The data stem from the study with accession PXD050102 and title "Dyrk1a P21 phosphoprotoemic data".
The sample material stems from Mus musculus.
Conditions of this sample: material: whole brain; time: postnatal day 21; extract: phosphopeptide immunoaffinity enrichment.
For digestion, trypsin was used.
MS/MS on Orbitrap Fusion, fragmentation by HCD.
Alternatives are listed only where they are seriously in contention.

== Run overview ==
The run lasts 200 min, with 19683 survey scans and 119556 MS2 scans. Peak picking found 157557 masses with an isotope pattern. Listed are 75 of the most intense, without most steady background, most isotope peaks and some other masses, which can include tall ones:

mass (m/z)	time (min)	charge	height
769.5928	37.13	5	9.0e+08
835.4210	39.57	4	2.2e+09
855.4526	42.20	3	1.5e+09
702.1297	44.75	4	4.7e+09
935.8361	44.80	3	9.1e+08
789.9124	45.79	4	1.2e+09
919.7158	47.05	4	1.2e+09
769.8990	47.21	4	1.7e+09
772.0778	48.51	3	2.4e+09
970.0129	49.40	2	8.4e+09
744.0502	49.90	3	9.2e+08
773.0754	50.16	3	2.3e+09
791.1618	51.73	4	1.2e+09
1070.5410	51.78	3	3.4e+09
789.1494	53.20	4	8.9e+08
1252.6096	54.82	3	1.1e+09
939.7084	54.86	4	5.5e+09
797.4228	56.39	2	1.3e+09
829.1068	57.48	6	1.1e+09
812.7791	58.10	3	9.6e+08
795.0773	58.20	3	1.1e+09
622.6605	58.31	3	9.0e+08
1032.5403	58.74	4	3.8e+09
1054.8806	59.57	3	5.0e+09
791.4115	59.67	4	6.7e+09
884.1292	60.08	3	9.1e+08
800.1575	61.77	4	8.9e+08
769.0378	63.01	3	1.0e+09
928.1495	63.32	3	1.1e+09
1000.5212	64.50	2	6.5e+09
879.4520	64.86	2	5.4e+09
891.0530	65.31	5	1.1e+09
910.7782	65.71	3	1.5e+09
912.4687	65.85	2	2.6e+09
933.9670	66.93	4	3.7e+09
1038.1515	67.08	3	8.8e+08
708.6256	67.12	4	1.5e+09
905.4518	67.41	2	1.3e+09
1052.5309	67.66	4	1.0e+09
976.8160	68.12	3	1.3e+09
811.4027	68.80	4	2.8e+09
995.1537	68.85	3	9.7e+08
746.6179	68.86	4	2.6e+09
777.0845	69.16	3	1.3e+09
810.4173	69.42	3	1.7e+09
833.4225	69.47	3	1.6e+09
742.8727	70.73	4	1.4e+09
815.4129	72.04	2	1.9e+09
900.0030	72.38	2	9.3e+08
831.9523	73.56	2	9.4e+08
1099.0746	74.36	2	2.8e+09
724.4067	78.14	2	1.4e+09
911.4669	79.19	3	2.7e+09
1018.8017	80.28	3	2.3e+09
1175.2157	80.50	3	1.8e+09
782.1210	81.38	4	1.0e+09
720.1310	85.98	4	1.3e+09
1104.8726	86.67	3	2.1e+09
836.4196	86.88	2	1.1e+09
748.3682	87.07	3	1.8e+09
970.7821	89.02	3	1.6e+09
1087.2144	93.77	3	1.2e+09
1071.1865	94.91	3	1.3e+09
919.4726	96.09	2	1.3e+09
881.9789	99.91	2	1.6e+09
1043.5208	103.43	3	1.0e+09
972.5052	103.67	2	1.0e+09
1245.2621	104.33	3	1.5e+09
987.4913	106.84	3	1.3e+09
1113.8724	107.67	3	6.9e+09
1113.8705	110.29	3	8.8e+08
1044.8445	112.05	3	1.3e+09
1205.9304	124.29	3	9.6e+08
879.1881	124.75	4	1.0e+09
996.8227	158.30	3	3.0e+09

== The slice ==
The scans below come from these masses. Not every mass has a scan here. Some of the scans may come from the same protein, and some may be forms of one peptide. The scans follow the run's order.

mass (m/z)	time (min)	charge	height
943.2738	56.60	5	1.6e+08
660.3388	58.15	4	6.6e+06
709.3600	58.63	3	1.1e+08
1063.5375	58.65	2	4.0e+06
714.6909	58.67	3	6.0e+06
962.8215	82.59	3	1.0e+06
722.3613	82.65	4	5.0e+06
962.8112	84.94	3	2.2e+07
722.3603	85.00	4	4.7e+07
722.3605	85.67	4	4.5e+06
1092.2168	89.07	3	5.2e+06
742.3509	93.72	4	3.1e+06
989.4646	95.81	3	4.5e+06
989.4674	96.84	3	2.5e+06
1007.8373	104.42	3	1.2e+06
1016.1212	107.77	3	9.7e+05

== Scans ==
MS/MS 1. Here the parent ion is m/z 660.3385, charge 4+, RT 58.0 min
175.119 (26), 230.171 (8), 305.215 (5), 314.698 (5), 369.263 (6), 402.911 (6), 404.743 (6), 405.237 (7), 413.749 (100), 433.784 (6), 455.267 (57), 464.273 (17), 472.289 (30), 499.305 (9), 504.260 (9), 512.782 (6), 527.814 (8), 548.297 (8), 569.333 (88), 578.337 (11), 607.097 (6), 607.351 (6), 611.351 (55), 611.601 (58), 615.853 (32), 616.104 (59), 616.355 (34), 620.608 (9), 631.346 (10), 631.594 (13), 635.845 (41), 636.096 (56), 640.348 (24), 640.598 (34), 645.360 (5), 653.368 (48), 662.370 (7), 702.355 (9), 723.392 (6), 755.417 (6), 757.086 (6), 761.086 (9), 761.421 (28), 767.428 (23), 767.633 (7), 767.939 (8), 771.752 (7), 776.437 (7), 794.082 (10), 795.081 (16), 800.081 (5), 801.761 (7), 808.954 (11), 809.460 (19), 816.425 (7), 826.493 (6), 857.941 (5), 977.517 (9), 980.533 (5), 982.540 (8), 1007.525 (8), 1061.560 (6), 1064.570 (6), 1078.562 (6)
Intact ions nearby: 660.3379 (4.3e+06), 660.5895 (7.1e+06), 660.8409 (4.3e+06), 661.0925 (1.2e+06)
Fragment matches: y1+ +R 175.119, y4+ +PVT 472.289, y5++ +R 314.698, y7+ +PT 826.493, y7++ 413.749, y8++ +T(ph) 504.260, y12++ 702.355, b1++ +(tmtpro)-K(tmtpro) 369.263, b2++ +E 433.784, b3++ +M 499.305, b4++ +G 527.814, b7++ +T(ph)PL 723.392, b9++ +AD 816.425, y4-NH3+ 455.267, y7-NH3+ 809.460, y7-H2O++ 404.743, y7-NH3++ 405.237, y9-H3PO4++ 512.782, y10-H3PO4++ 548.297, y12-H3PO4++ 653.368, b5-H3PO4++ 569.333, b9-H3PO4++ 767.428, b10-H3PO4++ 857.941, precursor-H3PO4++++ 635.845, intact tag 305.215, precursor-H3PO4++++ isotope 636.096
Candidates:
- (tmtpro)-K(tmtpro)EMGT(ph)PLADT(ph)PTRPVTR (very high)

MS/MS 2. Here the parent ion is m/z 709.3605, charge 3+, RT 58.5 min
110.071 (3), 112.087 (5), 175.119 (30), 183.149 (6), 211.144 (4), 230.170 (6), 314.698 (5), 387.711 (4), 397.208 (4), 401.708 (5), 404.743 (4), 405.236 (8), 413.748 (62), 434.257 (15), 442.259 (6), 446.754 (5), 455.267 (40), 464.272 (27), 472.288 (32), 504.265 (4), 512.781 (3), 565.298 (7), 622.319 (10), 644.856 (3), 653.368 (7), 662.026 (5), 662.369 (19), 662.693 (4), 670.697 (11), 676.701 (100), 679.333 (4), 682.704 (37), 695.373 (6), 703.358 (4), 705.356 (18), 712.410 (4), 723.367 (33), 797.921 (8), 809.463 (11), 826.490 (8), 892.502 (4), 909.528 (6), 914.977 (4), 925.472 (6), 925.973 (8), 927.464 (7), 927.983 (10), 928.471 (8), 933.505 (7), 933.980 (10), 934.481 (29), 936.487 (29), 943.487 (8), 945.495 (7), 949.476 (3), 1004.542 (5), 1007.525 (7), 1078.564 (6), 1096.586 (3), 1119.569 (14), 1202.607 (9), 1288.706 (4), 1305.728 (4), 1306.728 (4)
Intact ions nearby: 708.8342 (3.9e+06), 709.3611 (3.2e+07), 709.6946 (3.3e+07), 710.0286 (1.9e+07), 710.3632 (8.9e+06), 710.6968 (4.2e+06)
Compared with scan 1, the neutral mass is about 512.27 Da lighter. Shared peaks include scan 1's y1+, y4+, y5++, y7+ and y7++.
Fragment matches: y1+ +R 175.119, y4+ +PVT 472.288, y5++ +R 314.698, y7+ +PT 826.490, y7++ 413.748, b1+ +(tmtpro)-E 434.257, b2+ +M 565.298, b3+ +G 622.319, b4+ +T 723.367, b6+ +PL 933.505, b7+ +A 1004.542, b8+ +D 1119.569, y6-NH3+ 712.410, y7-NH3+ 809.463, y7-H2O++ 404.743, y7-NH3++ 405.236, y8-H3PO4+ 909.528, y9-H3PO4++ 512.781, y12-H3PO4+ 1305.728, y12-H3PO4++ 653.368, y15-H3PO4++ 797.921, b4-H2O+ 705.356, b9-H3PO4+ 1202.607, a4+ 695.373, precursor-H3PO4+++ 676.701, precursor-H2O+++ 703.358, int PL-CO 183.149, int PL 211.144, int PLAD 397.208, imm. R-NH3 112.087, y12-H3PO4+ isotope 1306.728
Candidates:
- (tmtpro)-EMGTPLADT(ph)PTRPVTR (very high)

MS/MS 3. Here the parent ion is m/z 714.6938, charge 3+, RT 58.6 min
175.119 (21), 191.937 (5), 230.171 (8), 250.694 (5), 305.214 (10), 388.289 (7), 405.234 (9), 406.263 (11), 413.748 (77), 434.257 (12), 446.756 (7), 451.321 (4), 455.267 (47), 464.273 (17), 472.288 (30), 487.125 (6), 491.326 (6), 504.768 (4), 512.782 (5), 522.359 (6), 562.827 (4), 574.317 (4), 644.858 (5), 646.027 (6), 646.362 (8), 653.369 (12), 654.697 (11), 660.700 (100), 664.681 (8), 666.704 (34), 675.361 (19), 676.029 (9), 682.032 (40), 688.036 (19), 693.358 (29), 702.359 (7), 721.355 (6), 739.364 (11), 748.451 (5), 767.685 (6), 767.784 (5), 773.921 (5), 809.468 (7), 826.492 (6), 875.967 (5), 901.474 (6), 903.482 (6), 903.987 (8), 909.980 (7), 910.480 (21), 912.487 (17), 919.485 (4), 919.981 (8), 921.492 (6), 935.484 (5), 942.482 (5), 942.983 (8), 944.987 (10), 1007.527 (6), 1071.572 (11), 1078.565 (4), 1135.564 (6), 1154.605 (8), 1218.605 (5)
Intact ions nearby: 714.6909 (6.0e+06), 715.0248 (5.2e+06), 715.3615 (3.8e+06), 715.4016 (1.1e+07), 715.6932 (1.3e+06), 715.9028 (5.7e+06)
Relative to scan 2, this peptide measures about 16.00 Da heavier. The peaks in common include that scan's b1+, y1+, y4+, y7+ and y7++. Moved by the same mass: that scan's b4+ to 739.364, b8+ to 1135.564.
Fragment matches: y1+ +R 175.119, y4+ +PVT 472.288, y7+ +PTR 826.492, y7++ 413.748, y12++ 702.359, b1+ +(tmtpro)-E 434.257, b4+ +M(ox)GT 739.364, b8+ 1135.564, y4-NH3+ 455.267, y7-NH3+ 809.468, y7-NH3++ 405.234, y9-H3PO4++ 512.782, y12-H3PO4++ 653.369, b3-CH4SO+ 574.317, b4-CH4SO+ 675.361, b4-H2O+ 721.355, b8-CH4SO+ 1071.572, b9-H3PO4+ 1218.605, b15-H3PO4++ 935.484, a1+ 406.263, precursor-H3PO4+++ 682.032, precursor-CH4SO+++ 693.358, intact tag 305.214
Candidates:
- (tmtpro)-EM(ox)GTPLADT(ph)PTRPVTR (high)

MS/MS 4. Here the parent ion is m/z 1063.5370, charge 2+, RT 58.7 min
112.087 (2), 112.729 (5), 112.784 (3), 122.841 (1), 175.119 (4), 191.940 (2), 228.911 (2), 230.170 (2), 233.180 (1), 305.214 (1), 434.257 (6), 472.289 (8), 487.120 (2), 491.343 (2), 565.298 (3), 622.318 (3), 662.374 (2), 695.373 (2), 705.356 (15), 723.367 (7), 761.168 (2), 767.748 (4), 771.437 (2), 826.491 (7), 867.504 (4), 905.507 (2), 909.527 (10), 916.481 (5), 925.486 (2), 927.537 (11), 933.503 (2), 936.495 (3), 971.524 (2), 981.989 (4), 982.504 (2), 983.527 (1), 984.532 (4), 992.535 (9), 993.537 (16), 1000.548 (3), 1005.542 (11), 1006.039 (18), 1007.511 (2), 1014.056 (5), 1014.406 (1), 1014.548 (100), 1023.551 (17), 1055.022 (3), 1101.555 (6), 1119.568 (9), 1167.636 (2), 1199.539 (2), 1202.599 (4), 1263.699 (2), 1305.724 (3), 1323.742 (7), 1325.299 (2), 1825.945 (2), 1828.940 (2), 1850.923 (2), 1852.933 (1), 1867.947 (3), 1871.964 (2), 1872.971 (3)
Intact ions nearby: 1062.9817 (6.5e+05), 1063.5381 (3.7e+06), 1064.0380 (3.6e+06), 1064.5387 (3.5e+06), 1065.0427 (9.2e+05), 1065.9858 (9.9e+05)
Same neutral mass as scan 2, in a different charge state and at about the same time. Recurring here: scan 2's b2+, b3+, b4+, b6+, b8+, y1+, y4+ and y7+.
Fragment matches: y1+ +R 175.119, y4+ +PVT 472.289, y7+ +PTR 826.491, y8+ +T(ph) 1007.511, b1+ +(tmtpro)-E 434.257, b2+ +M 565.298, b3+ +G 622.318, b4+ +T 723.367, b6+ +PL 933.503, b8+ +AD 1119.568, y8-H3PO4+ 909.527, y12-H3PO4+ 1305.724, b4-H2O+ 705.356, b8-H2O+ 1101.555, b9-H3PO4+ 1202.599, a4+ 695.373, a6+ 905.507, precursor-H3PO4++ 1014.548, precursor-NH3++ 1055.022, imm. R-NH3 112.087, intact tag 305.214
Candidates:
- (tmtpro)-EMGTPLADT(ph)PTRPVTR (high)

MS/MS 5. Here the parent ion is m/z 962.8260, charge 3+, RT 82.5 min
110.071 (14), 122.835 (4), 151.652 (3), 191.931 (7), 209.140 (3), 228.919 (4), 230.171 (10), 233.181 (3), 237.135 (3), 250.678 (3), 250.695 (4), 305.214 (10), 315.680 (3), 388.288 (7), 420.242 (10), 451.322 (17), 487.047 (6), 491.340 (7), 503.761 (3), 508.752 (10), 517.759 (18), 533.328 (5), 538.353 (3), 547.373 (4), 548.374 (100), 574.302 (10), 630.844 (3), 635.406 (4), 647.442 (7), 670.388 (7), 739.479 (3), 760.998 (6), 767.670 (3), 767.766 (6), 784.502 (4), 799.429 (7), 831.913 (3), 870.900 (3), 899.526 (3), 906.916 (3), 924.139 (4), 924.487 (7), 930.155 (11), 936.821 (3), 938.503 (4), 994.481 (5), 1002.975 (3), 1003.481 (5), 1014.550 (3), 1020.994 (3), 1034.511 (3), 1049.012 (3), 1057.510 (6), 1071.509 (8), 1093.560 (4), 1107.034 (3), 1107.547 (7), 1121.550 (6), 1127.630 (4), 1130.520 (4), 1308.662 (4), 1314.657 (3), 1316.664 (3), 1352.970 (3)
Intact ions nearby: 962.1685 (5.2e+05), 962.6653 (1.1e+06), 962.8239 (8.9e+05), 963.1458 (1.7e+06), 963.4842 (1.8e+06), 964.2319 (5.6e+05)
Fragment matches: y1+ +K(tmtpro) 451.322, y2+ +P 548.374, y3+ +V 647.442, y4+ +H 784.502, y5+ +D 899.526, y6+ +D 1014.550, y7+ +I 1127.630, b1+ +(tmtpro)-D 420.242, b2+ +L 533.328, b3+ +H 670.388, b4+ +E 799.429, b16-H3PO4++ 1002.975, b17-H3PO4++ 1071.509, precursor-H3PO4+++ 930.155, int HV-CO 209.140, int HV 237.135, imm. H 110.071, intact tag 305.214, b16-H3PO4++ isotope 1003.481
Candidates:
- (tmtpro)-DLHES(ph)SFSLSGSQIDDHVPK(tmtpro) (very low)
- (tmtpro)-DLHESS(ph)FSLSGSQIDDHVPK(tmtpro) (very low)
- (tmtpro)-DLHESSFS(ph)LSGSQIDDHVPK(tmtpro) (very low)
- (tmtpro)-DLHESSFSLS(ph)GSQIDDHVPK(tmtpro) (very low)
Localization is not certain.

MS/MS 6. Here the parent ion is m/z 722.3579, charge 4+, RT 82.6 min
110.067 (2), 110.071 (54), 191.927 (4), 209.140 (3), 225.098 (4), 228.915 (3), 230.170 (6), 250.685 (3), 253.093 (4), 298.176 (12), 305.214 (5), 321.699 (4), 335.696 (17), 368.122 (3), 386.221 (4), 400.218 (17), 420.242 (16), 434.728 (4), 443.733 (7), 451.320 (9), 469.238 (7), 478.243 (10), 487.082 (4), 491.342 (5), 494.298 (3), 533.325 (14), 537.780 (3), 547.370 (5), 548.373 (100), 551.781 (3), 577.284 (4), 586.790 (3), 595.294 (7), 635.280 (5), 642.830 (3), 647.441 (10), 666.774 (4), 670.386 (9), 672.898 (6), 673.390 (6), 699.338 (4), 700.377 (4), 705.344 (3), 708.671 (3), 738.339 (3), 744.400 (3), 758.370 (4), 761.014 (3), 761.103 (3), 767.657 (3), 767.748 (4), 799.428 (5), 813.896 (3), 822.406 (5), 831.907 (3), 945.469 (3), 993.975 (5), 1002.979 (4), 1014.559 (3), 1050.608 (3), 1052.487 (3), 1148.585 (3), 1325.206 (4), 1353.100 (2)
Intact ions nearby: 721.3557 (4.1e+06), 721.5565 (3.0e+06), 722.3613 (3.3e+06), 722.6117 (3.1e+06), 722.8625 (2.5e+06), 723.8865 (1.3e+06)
Fragment matches: y1+ +K(tmtpro) 451.320, y2+ +P 548.373, y3+ +V 647.441, y6+ +DDH 1014.559, y10++ 700.377, b1+ +(tmtpro)-D 420.242, b2+ +L 533.325, b3+ +H 670.386, b3++ 335.696, b4+ +E 799.428, b4++ 400.218, b5++ +S 443.733, b5-H2O++ 434.728, b6-H3PO4++ 478.243, b7-H3PO4++ 551.781, b8-H3PO4++ 595.294, b8-H2O++ 635.280, b15-H3PO4++ 945.469, b16-H3PO4++ 1002.979, int DH-CO 225.098, int DH 253.093, int DDH 368.122, imm. H 110.071, intact tag 305.214
Candidates:
- (tmtpro)-DLHESS(ph)FSLSGSQIDDHVPK(tmtpro) (low)
- (tmtpro)-DLHES(ph)SFSLSGSQIDDHVPK(tmtpro) (low)
Localization is not certain.

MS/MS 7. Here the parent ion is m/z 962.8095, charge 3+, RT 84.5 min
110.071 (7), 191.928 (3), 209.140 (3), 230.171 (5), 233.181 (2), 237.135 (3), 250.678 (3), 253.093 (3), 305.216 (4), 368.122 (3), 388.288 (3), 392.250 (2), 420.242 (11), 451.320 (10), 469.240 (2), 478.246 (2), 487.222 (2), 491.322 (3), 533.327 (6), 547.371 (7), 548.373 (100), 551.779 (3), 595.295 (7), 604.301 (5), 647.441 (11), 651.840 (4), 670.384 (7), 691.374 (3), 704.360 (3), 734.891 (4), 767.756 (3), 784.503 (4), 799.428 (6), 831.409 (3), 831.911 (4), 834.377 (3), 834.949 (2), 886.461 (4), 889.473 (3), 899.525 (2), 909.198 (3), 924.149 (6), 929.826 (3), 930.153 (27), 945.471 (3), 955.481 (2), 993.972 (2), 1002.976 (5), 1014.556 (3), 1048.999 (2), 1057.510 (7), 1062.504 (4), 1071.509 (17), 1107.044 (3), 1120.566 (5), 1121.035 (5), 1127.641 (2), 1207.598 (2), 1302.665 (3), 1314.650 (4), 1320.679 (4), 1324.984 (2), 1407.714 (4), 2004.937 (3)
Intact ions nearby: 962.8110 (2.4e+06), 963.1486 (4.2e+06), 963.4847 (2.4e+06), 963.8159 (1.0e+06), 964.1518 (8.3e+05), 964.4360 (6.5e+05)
Fragment matches: y1+ +K(tmtpro) 451.320, y2+ +P 548.373, y3+ +V 647.441, y4+ +H 784.503, y5+ +D 899.525, y6+ +D 1014.556, y7+ +I 1127.641, b1+ +(tmtpro)-D 420.242, b2+ +L 533.327, b3+ +H 670.384, b4+ +E 799.428, b5+ +S 886.461, b7+ +SF 1120.566, b8+ +S 1207.598, b8++ 604.301, b9+ +L 1320.679, b10+ +S 1407.714, b10++ 704.360, y10-H3PO4++ 691.374, y11-H3PO4++ 734.891, y12-NH3++ 831.911, y13-H3PO4++ 834.949, b6-H2O+ 955.481, b6-H2O++ 478.246, b7-H2O++ 551.779, b8-H2O++ 595.295, b9-H2O+ 1302.665, b9-H2O++ 651.840, b13-H3PO4++ 831.409, b15-H3PO4++ 945.471, b16-H3PO4+ 2004.937, b16-H3PO4++ 1002.976, b17-H3PO4++ 1071.509, b18-H3PO4++ 1121.035, a1+ 392.250, precursor-H3PO4+++ 930.153, int HV-CO 209.140, int HV 237.135, int DH 253.093, int DDH 368.122, imm. H 110.071, intact tag 305.216
Candidates:
- (tmtpro)-DLHESSFSLSGS(ph)QIDDHVPK(tmtpro) (very high)

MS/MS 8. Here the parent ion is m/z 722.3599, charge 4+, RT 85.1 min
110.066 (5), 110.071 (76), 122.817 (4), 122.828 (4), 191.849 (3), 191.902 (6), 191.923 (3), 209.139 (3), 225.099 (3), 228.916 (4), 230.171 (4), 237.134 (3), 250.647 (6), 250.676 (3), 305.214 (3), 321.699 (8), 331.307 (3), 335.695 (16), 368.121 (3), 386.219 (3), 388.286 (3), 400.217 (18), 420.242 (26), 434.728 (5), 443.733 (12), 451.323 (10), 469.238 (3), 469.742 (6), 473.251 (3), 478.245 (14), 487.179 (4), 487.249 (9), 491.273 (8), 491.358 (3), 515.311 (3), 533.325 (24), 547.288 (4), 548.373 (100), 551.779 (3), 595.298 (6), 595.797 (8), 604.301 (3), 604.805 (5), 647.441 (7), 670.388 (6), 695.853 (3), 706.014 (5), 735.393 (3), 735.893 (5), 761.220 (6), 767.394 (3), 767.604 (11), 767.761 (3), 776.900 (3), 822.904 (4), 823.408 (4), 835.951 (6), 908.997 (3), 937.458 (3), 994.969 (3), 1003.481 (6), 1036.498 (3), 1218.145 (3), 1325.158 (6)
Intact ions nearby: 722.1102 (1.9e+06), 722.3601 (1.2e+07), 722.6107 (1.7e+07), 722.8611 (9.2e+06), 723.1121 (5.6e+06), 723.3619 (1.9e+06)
Fragment matches: y1+ +K(tmtpro) 451.323, y2+ +P 548.373, y3+ +V 647.441, b1+ +(tmtpro)-D 420.242, b2+ +L 533.325, b3+ +H 670.388, b3++ 335.695, b4++ +E 400.217, b2-H2O+ 515.311, b5-H3PO4++ 434.728, b6-H3PO4++ 478.245, b7-H3PO4++ 551.779, b8-H3PO4++ 595.298, int HV-CO 209.139, int HV 237.134, int DDH 368.121, imm. H 110.071, intact tag 305.214, b8-H3PO4++ isotope 595.797
Candidates:
- (tmtpro)-DLHES(ph)SFSLSGSQIDDHVPK(tmtpro) (low)
- (tmtpro)-DLHESS(ph)FSLSGSQIDDHVPK(tmtpro) (low)
Localization is not certain.

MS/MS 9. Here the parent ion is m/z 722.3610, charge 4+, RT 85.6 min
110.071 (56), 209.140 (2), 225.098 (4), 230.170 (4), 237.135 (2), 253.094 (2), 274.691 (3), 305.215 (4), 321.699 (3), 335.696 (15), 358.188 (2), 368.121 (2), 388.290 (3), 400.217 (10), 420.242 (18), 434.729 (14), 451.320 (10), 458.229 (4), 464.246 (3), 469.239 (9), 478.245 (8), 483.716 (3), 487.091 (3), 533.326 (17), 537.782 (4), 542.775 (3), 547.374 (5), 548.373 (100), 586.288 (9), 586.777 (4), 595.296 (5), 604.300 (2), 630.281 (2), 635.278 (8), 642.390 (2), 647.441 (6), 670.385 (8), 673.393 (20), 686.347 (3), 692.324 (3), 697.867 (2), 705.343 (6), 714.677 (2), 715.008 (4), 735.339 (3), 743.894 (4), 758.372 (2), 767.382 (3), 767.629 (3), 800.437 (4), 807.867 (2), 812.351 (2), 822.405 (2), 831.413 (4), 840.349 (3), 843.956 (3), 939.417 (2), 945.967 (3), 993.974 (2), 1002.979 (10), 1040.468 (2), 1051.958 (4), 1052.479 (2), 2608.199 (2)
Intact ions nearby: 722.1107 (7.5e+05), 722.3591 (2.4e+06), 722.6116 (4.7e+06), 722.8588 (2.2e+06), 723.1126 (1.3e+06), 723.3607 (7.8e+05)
The same neutral mass as scan 7, in a different charge state. A modification may sit on another residue here, which would move the fragments between the two sites. Shared peaks include scan 7's b1+, b2+, b3+, y1+, y2+ and y3+.
Fragment matches: y1+ +K(tmtpro) 451.320, y2+ +P 548.373, y2++ 274.691, y3+ +V 647.441, y11++ 743.894, y12++ +L 800.437, y13++ +S 843.956, b1+ +(tmtpro)-D 420.242, b2+ +L 533.326, b3+ +H 670.385, b3++ 335.696, b4++ +E 400.217, b5++ +S(ph) 483.716, b16++ 1051.958, b5-H3PO4++ 434.729, b6-H3PO4++ 478.245, b8-H3PO4++ 595.296, b8-H2O++ 635.278, b10-H2O++ 735.339, b12-H3PO4++ 767.382, b13-H3PO4++ 831.413, b16-H3PO4++ 1002.979, a3+ 642.390, precursor-H3PO4++++ 697.867, int HV-CO 209.140, int DH-CO 225.098, int HV 237.135, int DH 253.094, int DDH 368.121, imm. H 110.071, intact tag 305.215
Candidates:
- (tmtpro)-DLHES(ph)SFSLSGSQIDDHVPK(tmtpro) (very high)

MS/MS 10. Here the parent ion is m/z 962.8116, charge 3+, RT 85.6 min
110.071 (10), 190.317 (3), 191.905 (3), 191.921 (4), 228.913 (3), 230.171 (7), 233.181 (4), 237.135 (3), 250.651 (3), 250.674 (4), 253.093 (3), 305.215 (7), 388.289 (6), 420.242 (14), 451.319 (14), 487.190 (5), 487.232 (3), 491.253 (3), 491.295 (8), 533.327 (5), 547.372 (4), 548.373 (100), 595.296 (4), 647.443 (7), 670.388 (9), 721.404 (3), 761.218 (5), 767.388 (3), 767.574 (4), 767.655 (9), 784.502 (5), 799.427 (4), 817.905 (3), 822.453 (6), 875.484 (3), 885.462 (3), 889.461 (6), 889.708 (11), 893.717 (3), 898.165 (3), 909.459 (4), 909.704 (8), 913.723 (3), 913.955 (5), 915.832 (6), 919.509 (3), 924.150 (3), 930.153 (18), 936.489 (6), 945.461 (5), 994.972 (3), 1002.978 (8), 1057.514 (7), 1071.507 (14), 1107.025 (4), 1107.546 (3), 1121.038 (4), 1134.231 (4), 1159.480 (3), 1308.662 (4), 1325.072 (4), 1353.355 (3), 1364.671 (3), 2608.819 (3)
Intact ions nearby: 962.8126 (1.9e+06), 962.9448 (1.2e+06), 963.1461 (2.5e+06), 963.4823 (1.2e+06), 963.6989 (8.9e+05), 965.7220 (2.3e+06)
Fragment matches: y1+ +K(tmtpro) 451.319, y2+ +P 548.373, y3+ +V 647.443, y4+ +H 784.502, b1+ +(tmtpro)-D 420.242, b2+ +L 533.327, b3+ +H 670.388, b4+ +E 799.427, b8-H3PO4++ 595.296, b15-H3PO4++ 945.461, b16-H3PO4++ 1002.978, b17-H3PO4++ 1071.507, b18-H3PO4++ 1121.038, precursor-H3PO4+++ 930.153, int HV 237.135, int DH 253.093, imm. H 110.071, intact tag 305.215
Candidates:
- (tmtpro)-DLHES(ph)SFSLSGSQIDDHVPK(tmtpro) (low)
- (tmtpro)-DLHESS(ph)FSLSGSQIDDHVPK(tmtpro) (very low)
- (tmtpro)-DLHESSFS(ph)LSGSQIDDHVPK(tmtpro) (very low)
Localization is not certain.

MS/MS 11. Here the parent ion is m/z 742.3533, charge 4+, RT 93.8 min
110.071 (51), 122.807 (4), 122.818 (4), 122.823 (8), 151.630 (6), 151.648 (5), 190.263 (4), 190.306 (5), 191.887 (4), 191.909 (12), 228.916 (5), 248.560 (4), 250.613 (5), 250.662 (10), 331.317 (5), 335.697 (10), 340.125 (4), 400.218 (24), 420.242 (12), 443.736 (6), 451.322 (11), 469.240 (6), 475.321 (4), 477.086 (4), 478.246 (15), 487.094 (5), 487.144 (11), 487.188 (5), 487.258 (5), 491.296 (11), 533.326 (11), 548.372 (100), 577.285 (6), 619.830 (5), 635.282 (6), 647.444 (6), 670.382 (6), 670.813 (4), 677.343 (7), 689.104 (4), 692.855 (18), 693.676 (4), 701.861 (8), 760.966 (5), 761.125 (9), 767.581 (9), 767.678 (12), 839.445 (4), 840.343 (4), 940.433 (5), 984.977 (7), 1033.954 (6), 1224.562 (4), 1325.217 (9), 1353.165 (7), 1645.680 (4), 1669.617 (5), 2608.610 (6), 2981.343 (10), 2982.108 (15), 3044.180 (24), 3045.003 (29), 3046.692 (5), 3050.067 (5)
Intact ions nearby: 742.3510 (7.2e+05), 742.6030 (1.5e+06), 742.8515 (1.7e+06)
Relative to scan 9, the neutral mass is about 79.97 Da heavier. The peaks in common include that scan's b1+, b2+, b3+, b3++, b4++, y1+, y2+ and y3+.
Fragment matches: y1+ +K(tmtpro) 451.322, y2+ +P 548.372, y3+ +V 647.444, b1+ +(tmtpro)-D 420.242, b2+ +L 533.326, b3+ +H 670.382, b3++ 335.697, b4++ +E 400.218, b5++ +S 443.736, b6-H3PO4++ 478.246, b8-H3PO4++ 635.282, imm. H 110.071
Candidates:
- (tmtpro)-DLHESS(ph)FS(ph)LSGSQIDDHVPK(tmtpro) (moderate)
- (tmtpro)-DLHESS(ph)FSLS(ph)GSQIDDHVPK(tmtpro) (very low)
- (tmtpro)-DLHESS(ph)FSLSGS(ph)QIDDHVPK(tmtpro) (very low)
- (tmtpro)-DLHES(ph)SFS(ph)LSGSQIDDHVPK(tmtpro) (very low)
Localization is not certain.

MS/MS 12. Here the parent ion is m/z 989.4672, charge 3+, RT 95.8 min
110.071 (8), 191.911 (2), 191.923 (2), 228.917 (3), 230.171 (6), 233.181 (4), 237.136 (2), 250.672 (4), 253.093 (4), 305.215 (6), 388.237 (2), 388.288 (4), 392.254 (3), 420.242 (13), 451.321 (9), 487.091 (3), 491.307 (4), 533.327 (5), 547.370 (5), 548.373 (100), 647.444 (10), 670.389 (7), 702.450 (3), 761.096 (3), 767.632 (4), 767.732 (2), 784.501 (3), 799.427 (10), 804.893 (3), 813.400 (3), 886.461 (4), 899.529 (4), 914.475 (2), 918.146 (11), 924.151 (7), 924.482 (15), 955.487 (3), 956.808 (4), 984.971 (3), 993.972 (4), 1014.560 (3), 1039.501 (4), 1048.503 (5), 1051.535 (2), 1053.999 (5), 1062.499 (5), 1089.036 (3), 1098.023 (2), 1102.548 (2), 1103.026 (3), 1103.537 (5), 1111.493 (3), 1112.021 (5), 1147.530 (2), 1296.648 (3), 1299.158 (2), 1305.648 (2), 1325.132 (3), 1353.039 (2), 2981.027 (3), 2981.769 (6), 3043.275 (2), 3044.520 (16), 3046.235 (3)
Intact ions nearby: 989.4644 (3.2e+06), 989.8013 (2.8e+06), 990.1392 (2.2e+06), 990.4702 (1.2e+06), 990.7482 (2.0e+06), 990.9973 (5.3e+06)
Fragment matches: y1+ +K(tmtpro) 451.321, y2+ +P 548.373, y3+ +V 647.444, y4+ +H 784.501, y5+ +D 899.529, y6+ +D 1014.560, b1+ +(tmtpro)-D 420.242, b2+ +L 533.327, b3+ +H 670.389, b4+ +E 799.427, b5+ +S 886.461, b6-H2O+ 955.487, b7-H2O+ 1102.548, b17-H3PO4++ 1111.493, precursor-H3PO4+++ 956.808, int HV 237.136, int DH 253.093, imm. H 110.071, intact tag 305.215
Candidates:
- (tmtpro)-DLHESSFS(ph)LSGS(ph)QIDDHVPK(tmtpro) (very low)
- (tmtpro)-DLHESSFS(ph)LS(ph)GSQIDDHVPK(tmtpro) (very low)
- (tmtpro)-DLHESSFSLS(ph)GS(ph)QIDDHVPK(tmtpro) (very low)
- (tmtpro)-DLHESS(ph)FS(ph)LSGSQIDDHVPK(tmtpro) (very low)
Localization is not certain.

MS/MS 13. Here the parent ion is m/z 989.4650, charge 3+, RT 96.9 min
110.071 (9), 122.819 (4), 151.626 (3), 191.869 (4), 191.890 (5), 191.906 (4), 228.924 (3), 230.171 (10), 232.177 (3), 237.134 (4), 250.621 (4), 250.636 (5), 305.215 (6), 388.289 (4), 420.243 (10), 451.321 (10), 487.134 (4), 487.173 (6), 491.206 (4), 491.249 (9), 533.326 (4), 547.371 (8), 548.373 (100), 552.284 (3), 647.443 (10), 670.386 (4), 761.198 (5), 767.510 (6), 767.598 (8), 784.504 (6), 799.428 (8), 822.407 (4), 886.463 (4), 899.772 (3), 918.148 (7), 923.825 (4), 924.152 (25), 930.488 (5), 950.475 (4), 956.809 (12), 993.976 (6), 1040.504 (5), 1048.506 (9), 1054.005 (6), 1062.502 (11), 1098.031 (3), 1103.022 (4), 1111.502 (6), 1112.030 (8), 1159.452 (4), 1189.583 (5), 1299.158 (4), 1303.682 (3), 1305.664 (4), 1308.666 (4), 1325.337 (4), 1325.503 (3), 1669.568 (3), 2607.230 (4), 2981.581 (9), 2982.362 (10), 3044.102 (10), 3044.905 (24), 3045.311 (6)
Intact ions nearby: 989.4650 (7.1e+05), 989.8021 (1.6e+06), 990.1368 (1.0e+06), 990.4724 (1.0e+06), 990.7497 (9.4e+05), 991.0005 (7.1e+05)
Fragment matches: y1+ +K(tmtpro) 451.321, y2+ +P 548.373, y3+ +V 647.443, y4+ +H 784.504, b1+ +(tmtpro)-D 420.243, b2+ +L 533.326, b3+ +H 670.386, b4+ +E 799.428, b5+ +S 886.463, b8-H3PO4+ 1189.583, b17-H3PO4++ 1111.502, precursor-H3PO4+++ 956.809, imm. H 110.071, intact tag 305.215
Candidates:
- (tmtpro)-DLHESS(ph)FSLS(ph)GSQIDDHVPK(tmtpro) (very low)
- (tmtpro)-DLHESS(ph)FSLSGS(ph)QIDDHVPK(tmtpro) (very low)
- (tmtpro)-DLHESSFS(ph)LSGS(ph)QIDDHVPK(tmtpro) (very low)
- (tmtpro)-DLHESSFS(ph)LS(ph)GSQIDDHVPK(tmtpro) (very low)
Localization is not certain.

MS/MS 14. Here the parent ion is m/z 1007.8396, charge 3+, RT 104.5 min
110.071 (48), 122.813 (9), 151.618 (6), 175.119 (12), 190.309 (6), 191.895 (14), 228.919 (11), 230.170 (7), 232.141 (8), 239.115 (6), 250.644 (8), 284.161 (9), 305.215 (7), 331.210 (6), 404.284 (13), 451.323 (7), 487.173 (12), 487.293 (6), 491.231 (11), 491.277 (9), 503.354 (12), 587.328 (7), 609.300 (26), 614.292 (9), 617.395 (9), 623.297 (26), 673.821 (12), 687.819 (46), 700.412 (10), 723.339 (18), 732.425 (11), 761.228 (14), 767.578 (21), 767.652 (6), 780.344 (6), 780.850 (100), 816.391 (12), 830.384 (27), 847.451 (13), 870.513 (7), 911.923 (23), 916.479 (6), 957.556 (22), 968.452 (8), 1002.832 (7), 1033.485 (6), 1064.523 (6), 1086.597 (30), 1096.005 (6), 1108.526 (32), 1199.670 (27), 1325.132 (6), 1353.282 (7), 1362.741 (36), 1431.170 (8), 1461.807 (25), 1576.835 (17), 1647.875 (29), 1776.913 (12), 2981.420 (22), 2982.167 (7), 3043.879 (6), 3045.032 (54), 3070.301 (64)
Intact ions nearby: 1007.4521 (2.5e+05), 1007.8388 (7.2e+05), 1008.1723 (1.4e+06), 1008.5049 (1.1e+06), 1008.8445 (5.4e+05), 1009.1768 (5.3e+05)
Fragment matches: y1+ +R 175.119, y2+ +G 232.141, y3+ +V 331.210, y5+ +QQ 587.328, y6+ +I 700.412, y8+ +GI 870.513, y9+ +S 957.556, y10+ +E 1086.597, y11+ +I 1199.670, y12+ +Y 1362.741, y13+ +V 1461.807, y14+ +D 1576.835, y15+ +A 1647.875, y16+ +E 1776.913, b1+ +(tmtpro)-V 404.284, b2+ +V 503.354, b3+ +N 617.395, b4+ +D 732.425, b5+ +D 847.451, b7+ +C(cam)T 1108.526, b8++ +H 623.297, b9++ +E 687.819, b10++ +A 723.339, b11++ +D 780.850, b12++ +V 830.384, b13++ +Y 911.923, b14++ +I 968.452, b8-H2O++ 614.292, b17-H2O++ 1096.005, int TH 239.115, imm. H 110.071, intact tag 305.215
Candidates:
- (tmtpro)-VVNDDC(cam)THEADVYIESGIIQQVGR (very high)

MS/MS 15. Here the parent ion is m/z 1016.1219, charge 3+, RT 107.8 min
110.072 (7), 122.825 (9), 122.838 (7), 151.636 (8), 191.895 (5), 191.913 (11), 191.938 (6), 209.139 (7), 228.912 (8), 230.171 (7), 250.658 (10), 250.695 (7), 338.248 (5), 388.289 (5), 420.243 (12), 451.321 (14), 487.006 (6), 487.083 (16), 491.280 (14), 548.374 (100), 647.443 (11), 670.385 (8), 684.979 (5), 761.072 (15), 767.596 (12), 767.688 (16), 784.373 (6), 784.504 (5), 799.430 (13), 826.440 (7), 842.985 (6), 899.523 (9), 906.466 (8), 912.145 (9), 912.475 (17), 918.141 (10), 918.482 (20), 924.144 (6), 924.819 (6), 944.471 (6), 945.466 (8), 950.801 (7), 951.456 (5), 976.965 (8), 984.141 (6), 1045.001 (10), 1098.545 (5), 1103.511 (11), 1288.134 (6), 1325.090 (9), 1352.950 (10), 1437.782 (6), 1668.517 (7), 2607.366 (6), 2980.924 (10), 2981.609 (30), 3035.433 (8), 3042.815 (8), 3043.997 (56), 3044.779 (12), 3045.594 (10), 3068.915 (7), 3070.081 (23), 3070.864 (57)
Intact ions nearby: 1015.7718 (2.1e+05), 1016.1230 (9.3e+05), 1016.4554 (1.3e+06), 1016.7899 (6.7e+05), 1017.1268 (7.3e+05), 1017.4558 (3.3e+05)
Fragment matches: y1+ +K(tmtpro) 451.321, y2+ +P 548.374, y3+ +V 647.443, y4+ +H 784.504, y5+ +D 899.523, b1+ +(tmtpro)-D 420.243, b3+ +LH 670.385, b4+ +E 799.430, imm. H 110.072
Candidates:
- (tmtpro)-DLHES(ph)S(ph)FS(ph)LSGSQIDDHVPK(tmtpro) (very low)
- (tmtpro)-DLHES(ph)S(ph)FSLS(ph)GSQIDDHVPK(tmtpro) (very low)
- (tmtpro)-DLHES(ph)S(ph)FSLSGS(ph)QIDDHVPK(tmtpro) (very low)
- (tmtpro)-DLHES(ph)SFS(ph)LS(ph)GSQIDDHVPK(tmtpro) (very low)
Localization is not certain.

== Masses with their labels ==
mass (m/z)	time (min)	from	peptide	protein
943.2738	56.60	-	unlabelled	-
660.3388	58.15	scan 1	(tmtpro)-K(tmtpro)EMGT(ph)PLADT(ph)PTRPVTR	Dpysl5
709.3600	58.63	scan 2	(tmtpro)-EMGTPLADT(ph)PTRPVTR	Dpysl5
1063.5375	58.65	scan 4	(tmtpro)-EMGTPLADT(ph)PTRPVTR	Dpysl5
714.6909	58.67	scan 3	(tmtpro)-EM(ox)GTPLADT(ph)PTRPVTR	Dpysl5
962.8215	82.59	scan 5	(tmtpro)-DLHES(ph)SFSLSGSQIDDHVPK(tmtpro) (only a guess)	Dpysl5, if the peptide is right
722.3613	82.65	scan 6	(tmtpro)-DLHESS(ph)FSLSGSQIDDHVPK(tmtpro) (site uncertain)	Dpysl5
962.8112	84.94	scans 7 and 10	(tmtpro)-DLHESSFSLSGS(ph)QIDDHVPK(tmtpro)	Dpysl5
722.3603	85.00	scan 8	(tmtpro)-DLHES(ph)SFSLSGSQIDDHVPK(tmtpro) (site uncertain)	Dpysl5
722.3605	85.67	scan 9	(tmtpro)-DLHES(ph)SFSLSGSQIDDHVPK(tmtpro)	Dpysl5
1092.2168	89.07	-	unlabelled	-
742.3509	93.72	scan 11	(tmtpro)-DLHESS(ph)FS(ph)LSGSQIDDHVPK(tmtpro) (site uncertain)	Dpysl5
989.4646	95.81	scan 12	(tmtpro)-DLHESSFS(ph)LSGS(ph)QIDDHVPK(tmtpro) (only a guess)	Dpysl5, if the peptide is right
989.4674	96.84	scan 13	(tmtpro)-DLHESS(ph)FSLS(ph)GSQIDDHVPK(tmtpro) (site uncertain)	Dpysl5
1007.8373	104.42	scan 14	(tmtpro)-VVNDDC(cam)THEADVYIESGIIQQVGR	Dpysl5
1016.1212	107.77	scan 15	(tmtpro)-DLHES(ph)S(ph)FS(ph)LSGSQIDDHVPK(tmtpro) (only a guess)	Dpysl5, if the peptide is right

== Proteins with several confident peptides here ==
- Scans 1, 2, 3, 4, 6, 7, 8, 9, 10, 11, 13 and 14: 4 peptides of Dihydropyrimidinase-related protein 5 (Dpysl5, Q9EQF6). These scans cover residues 17-40, 505-521 and 527-546 of its 564 residues. Scans 5, 12 and 15 may belong here too.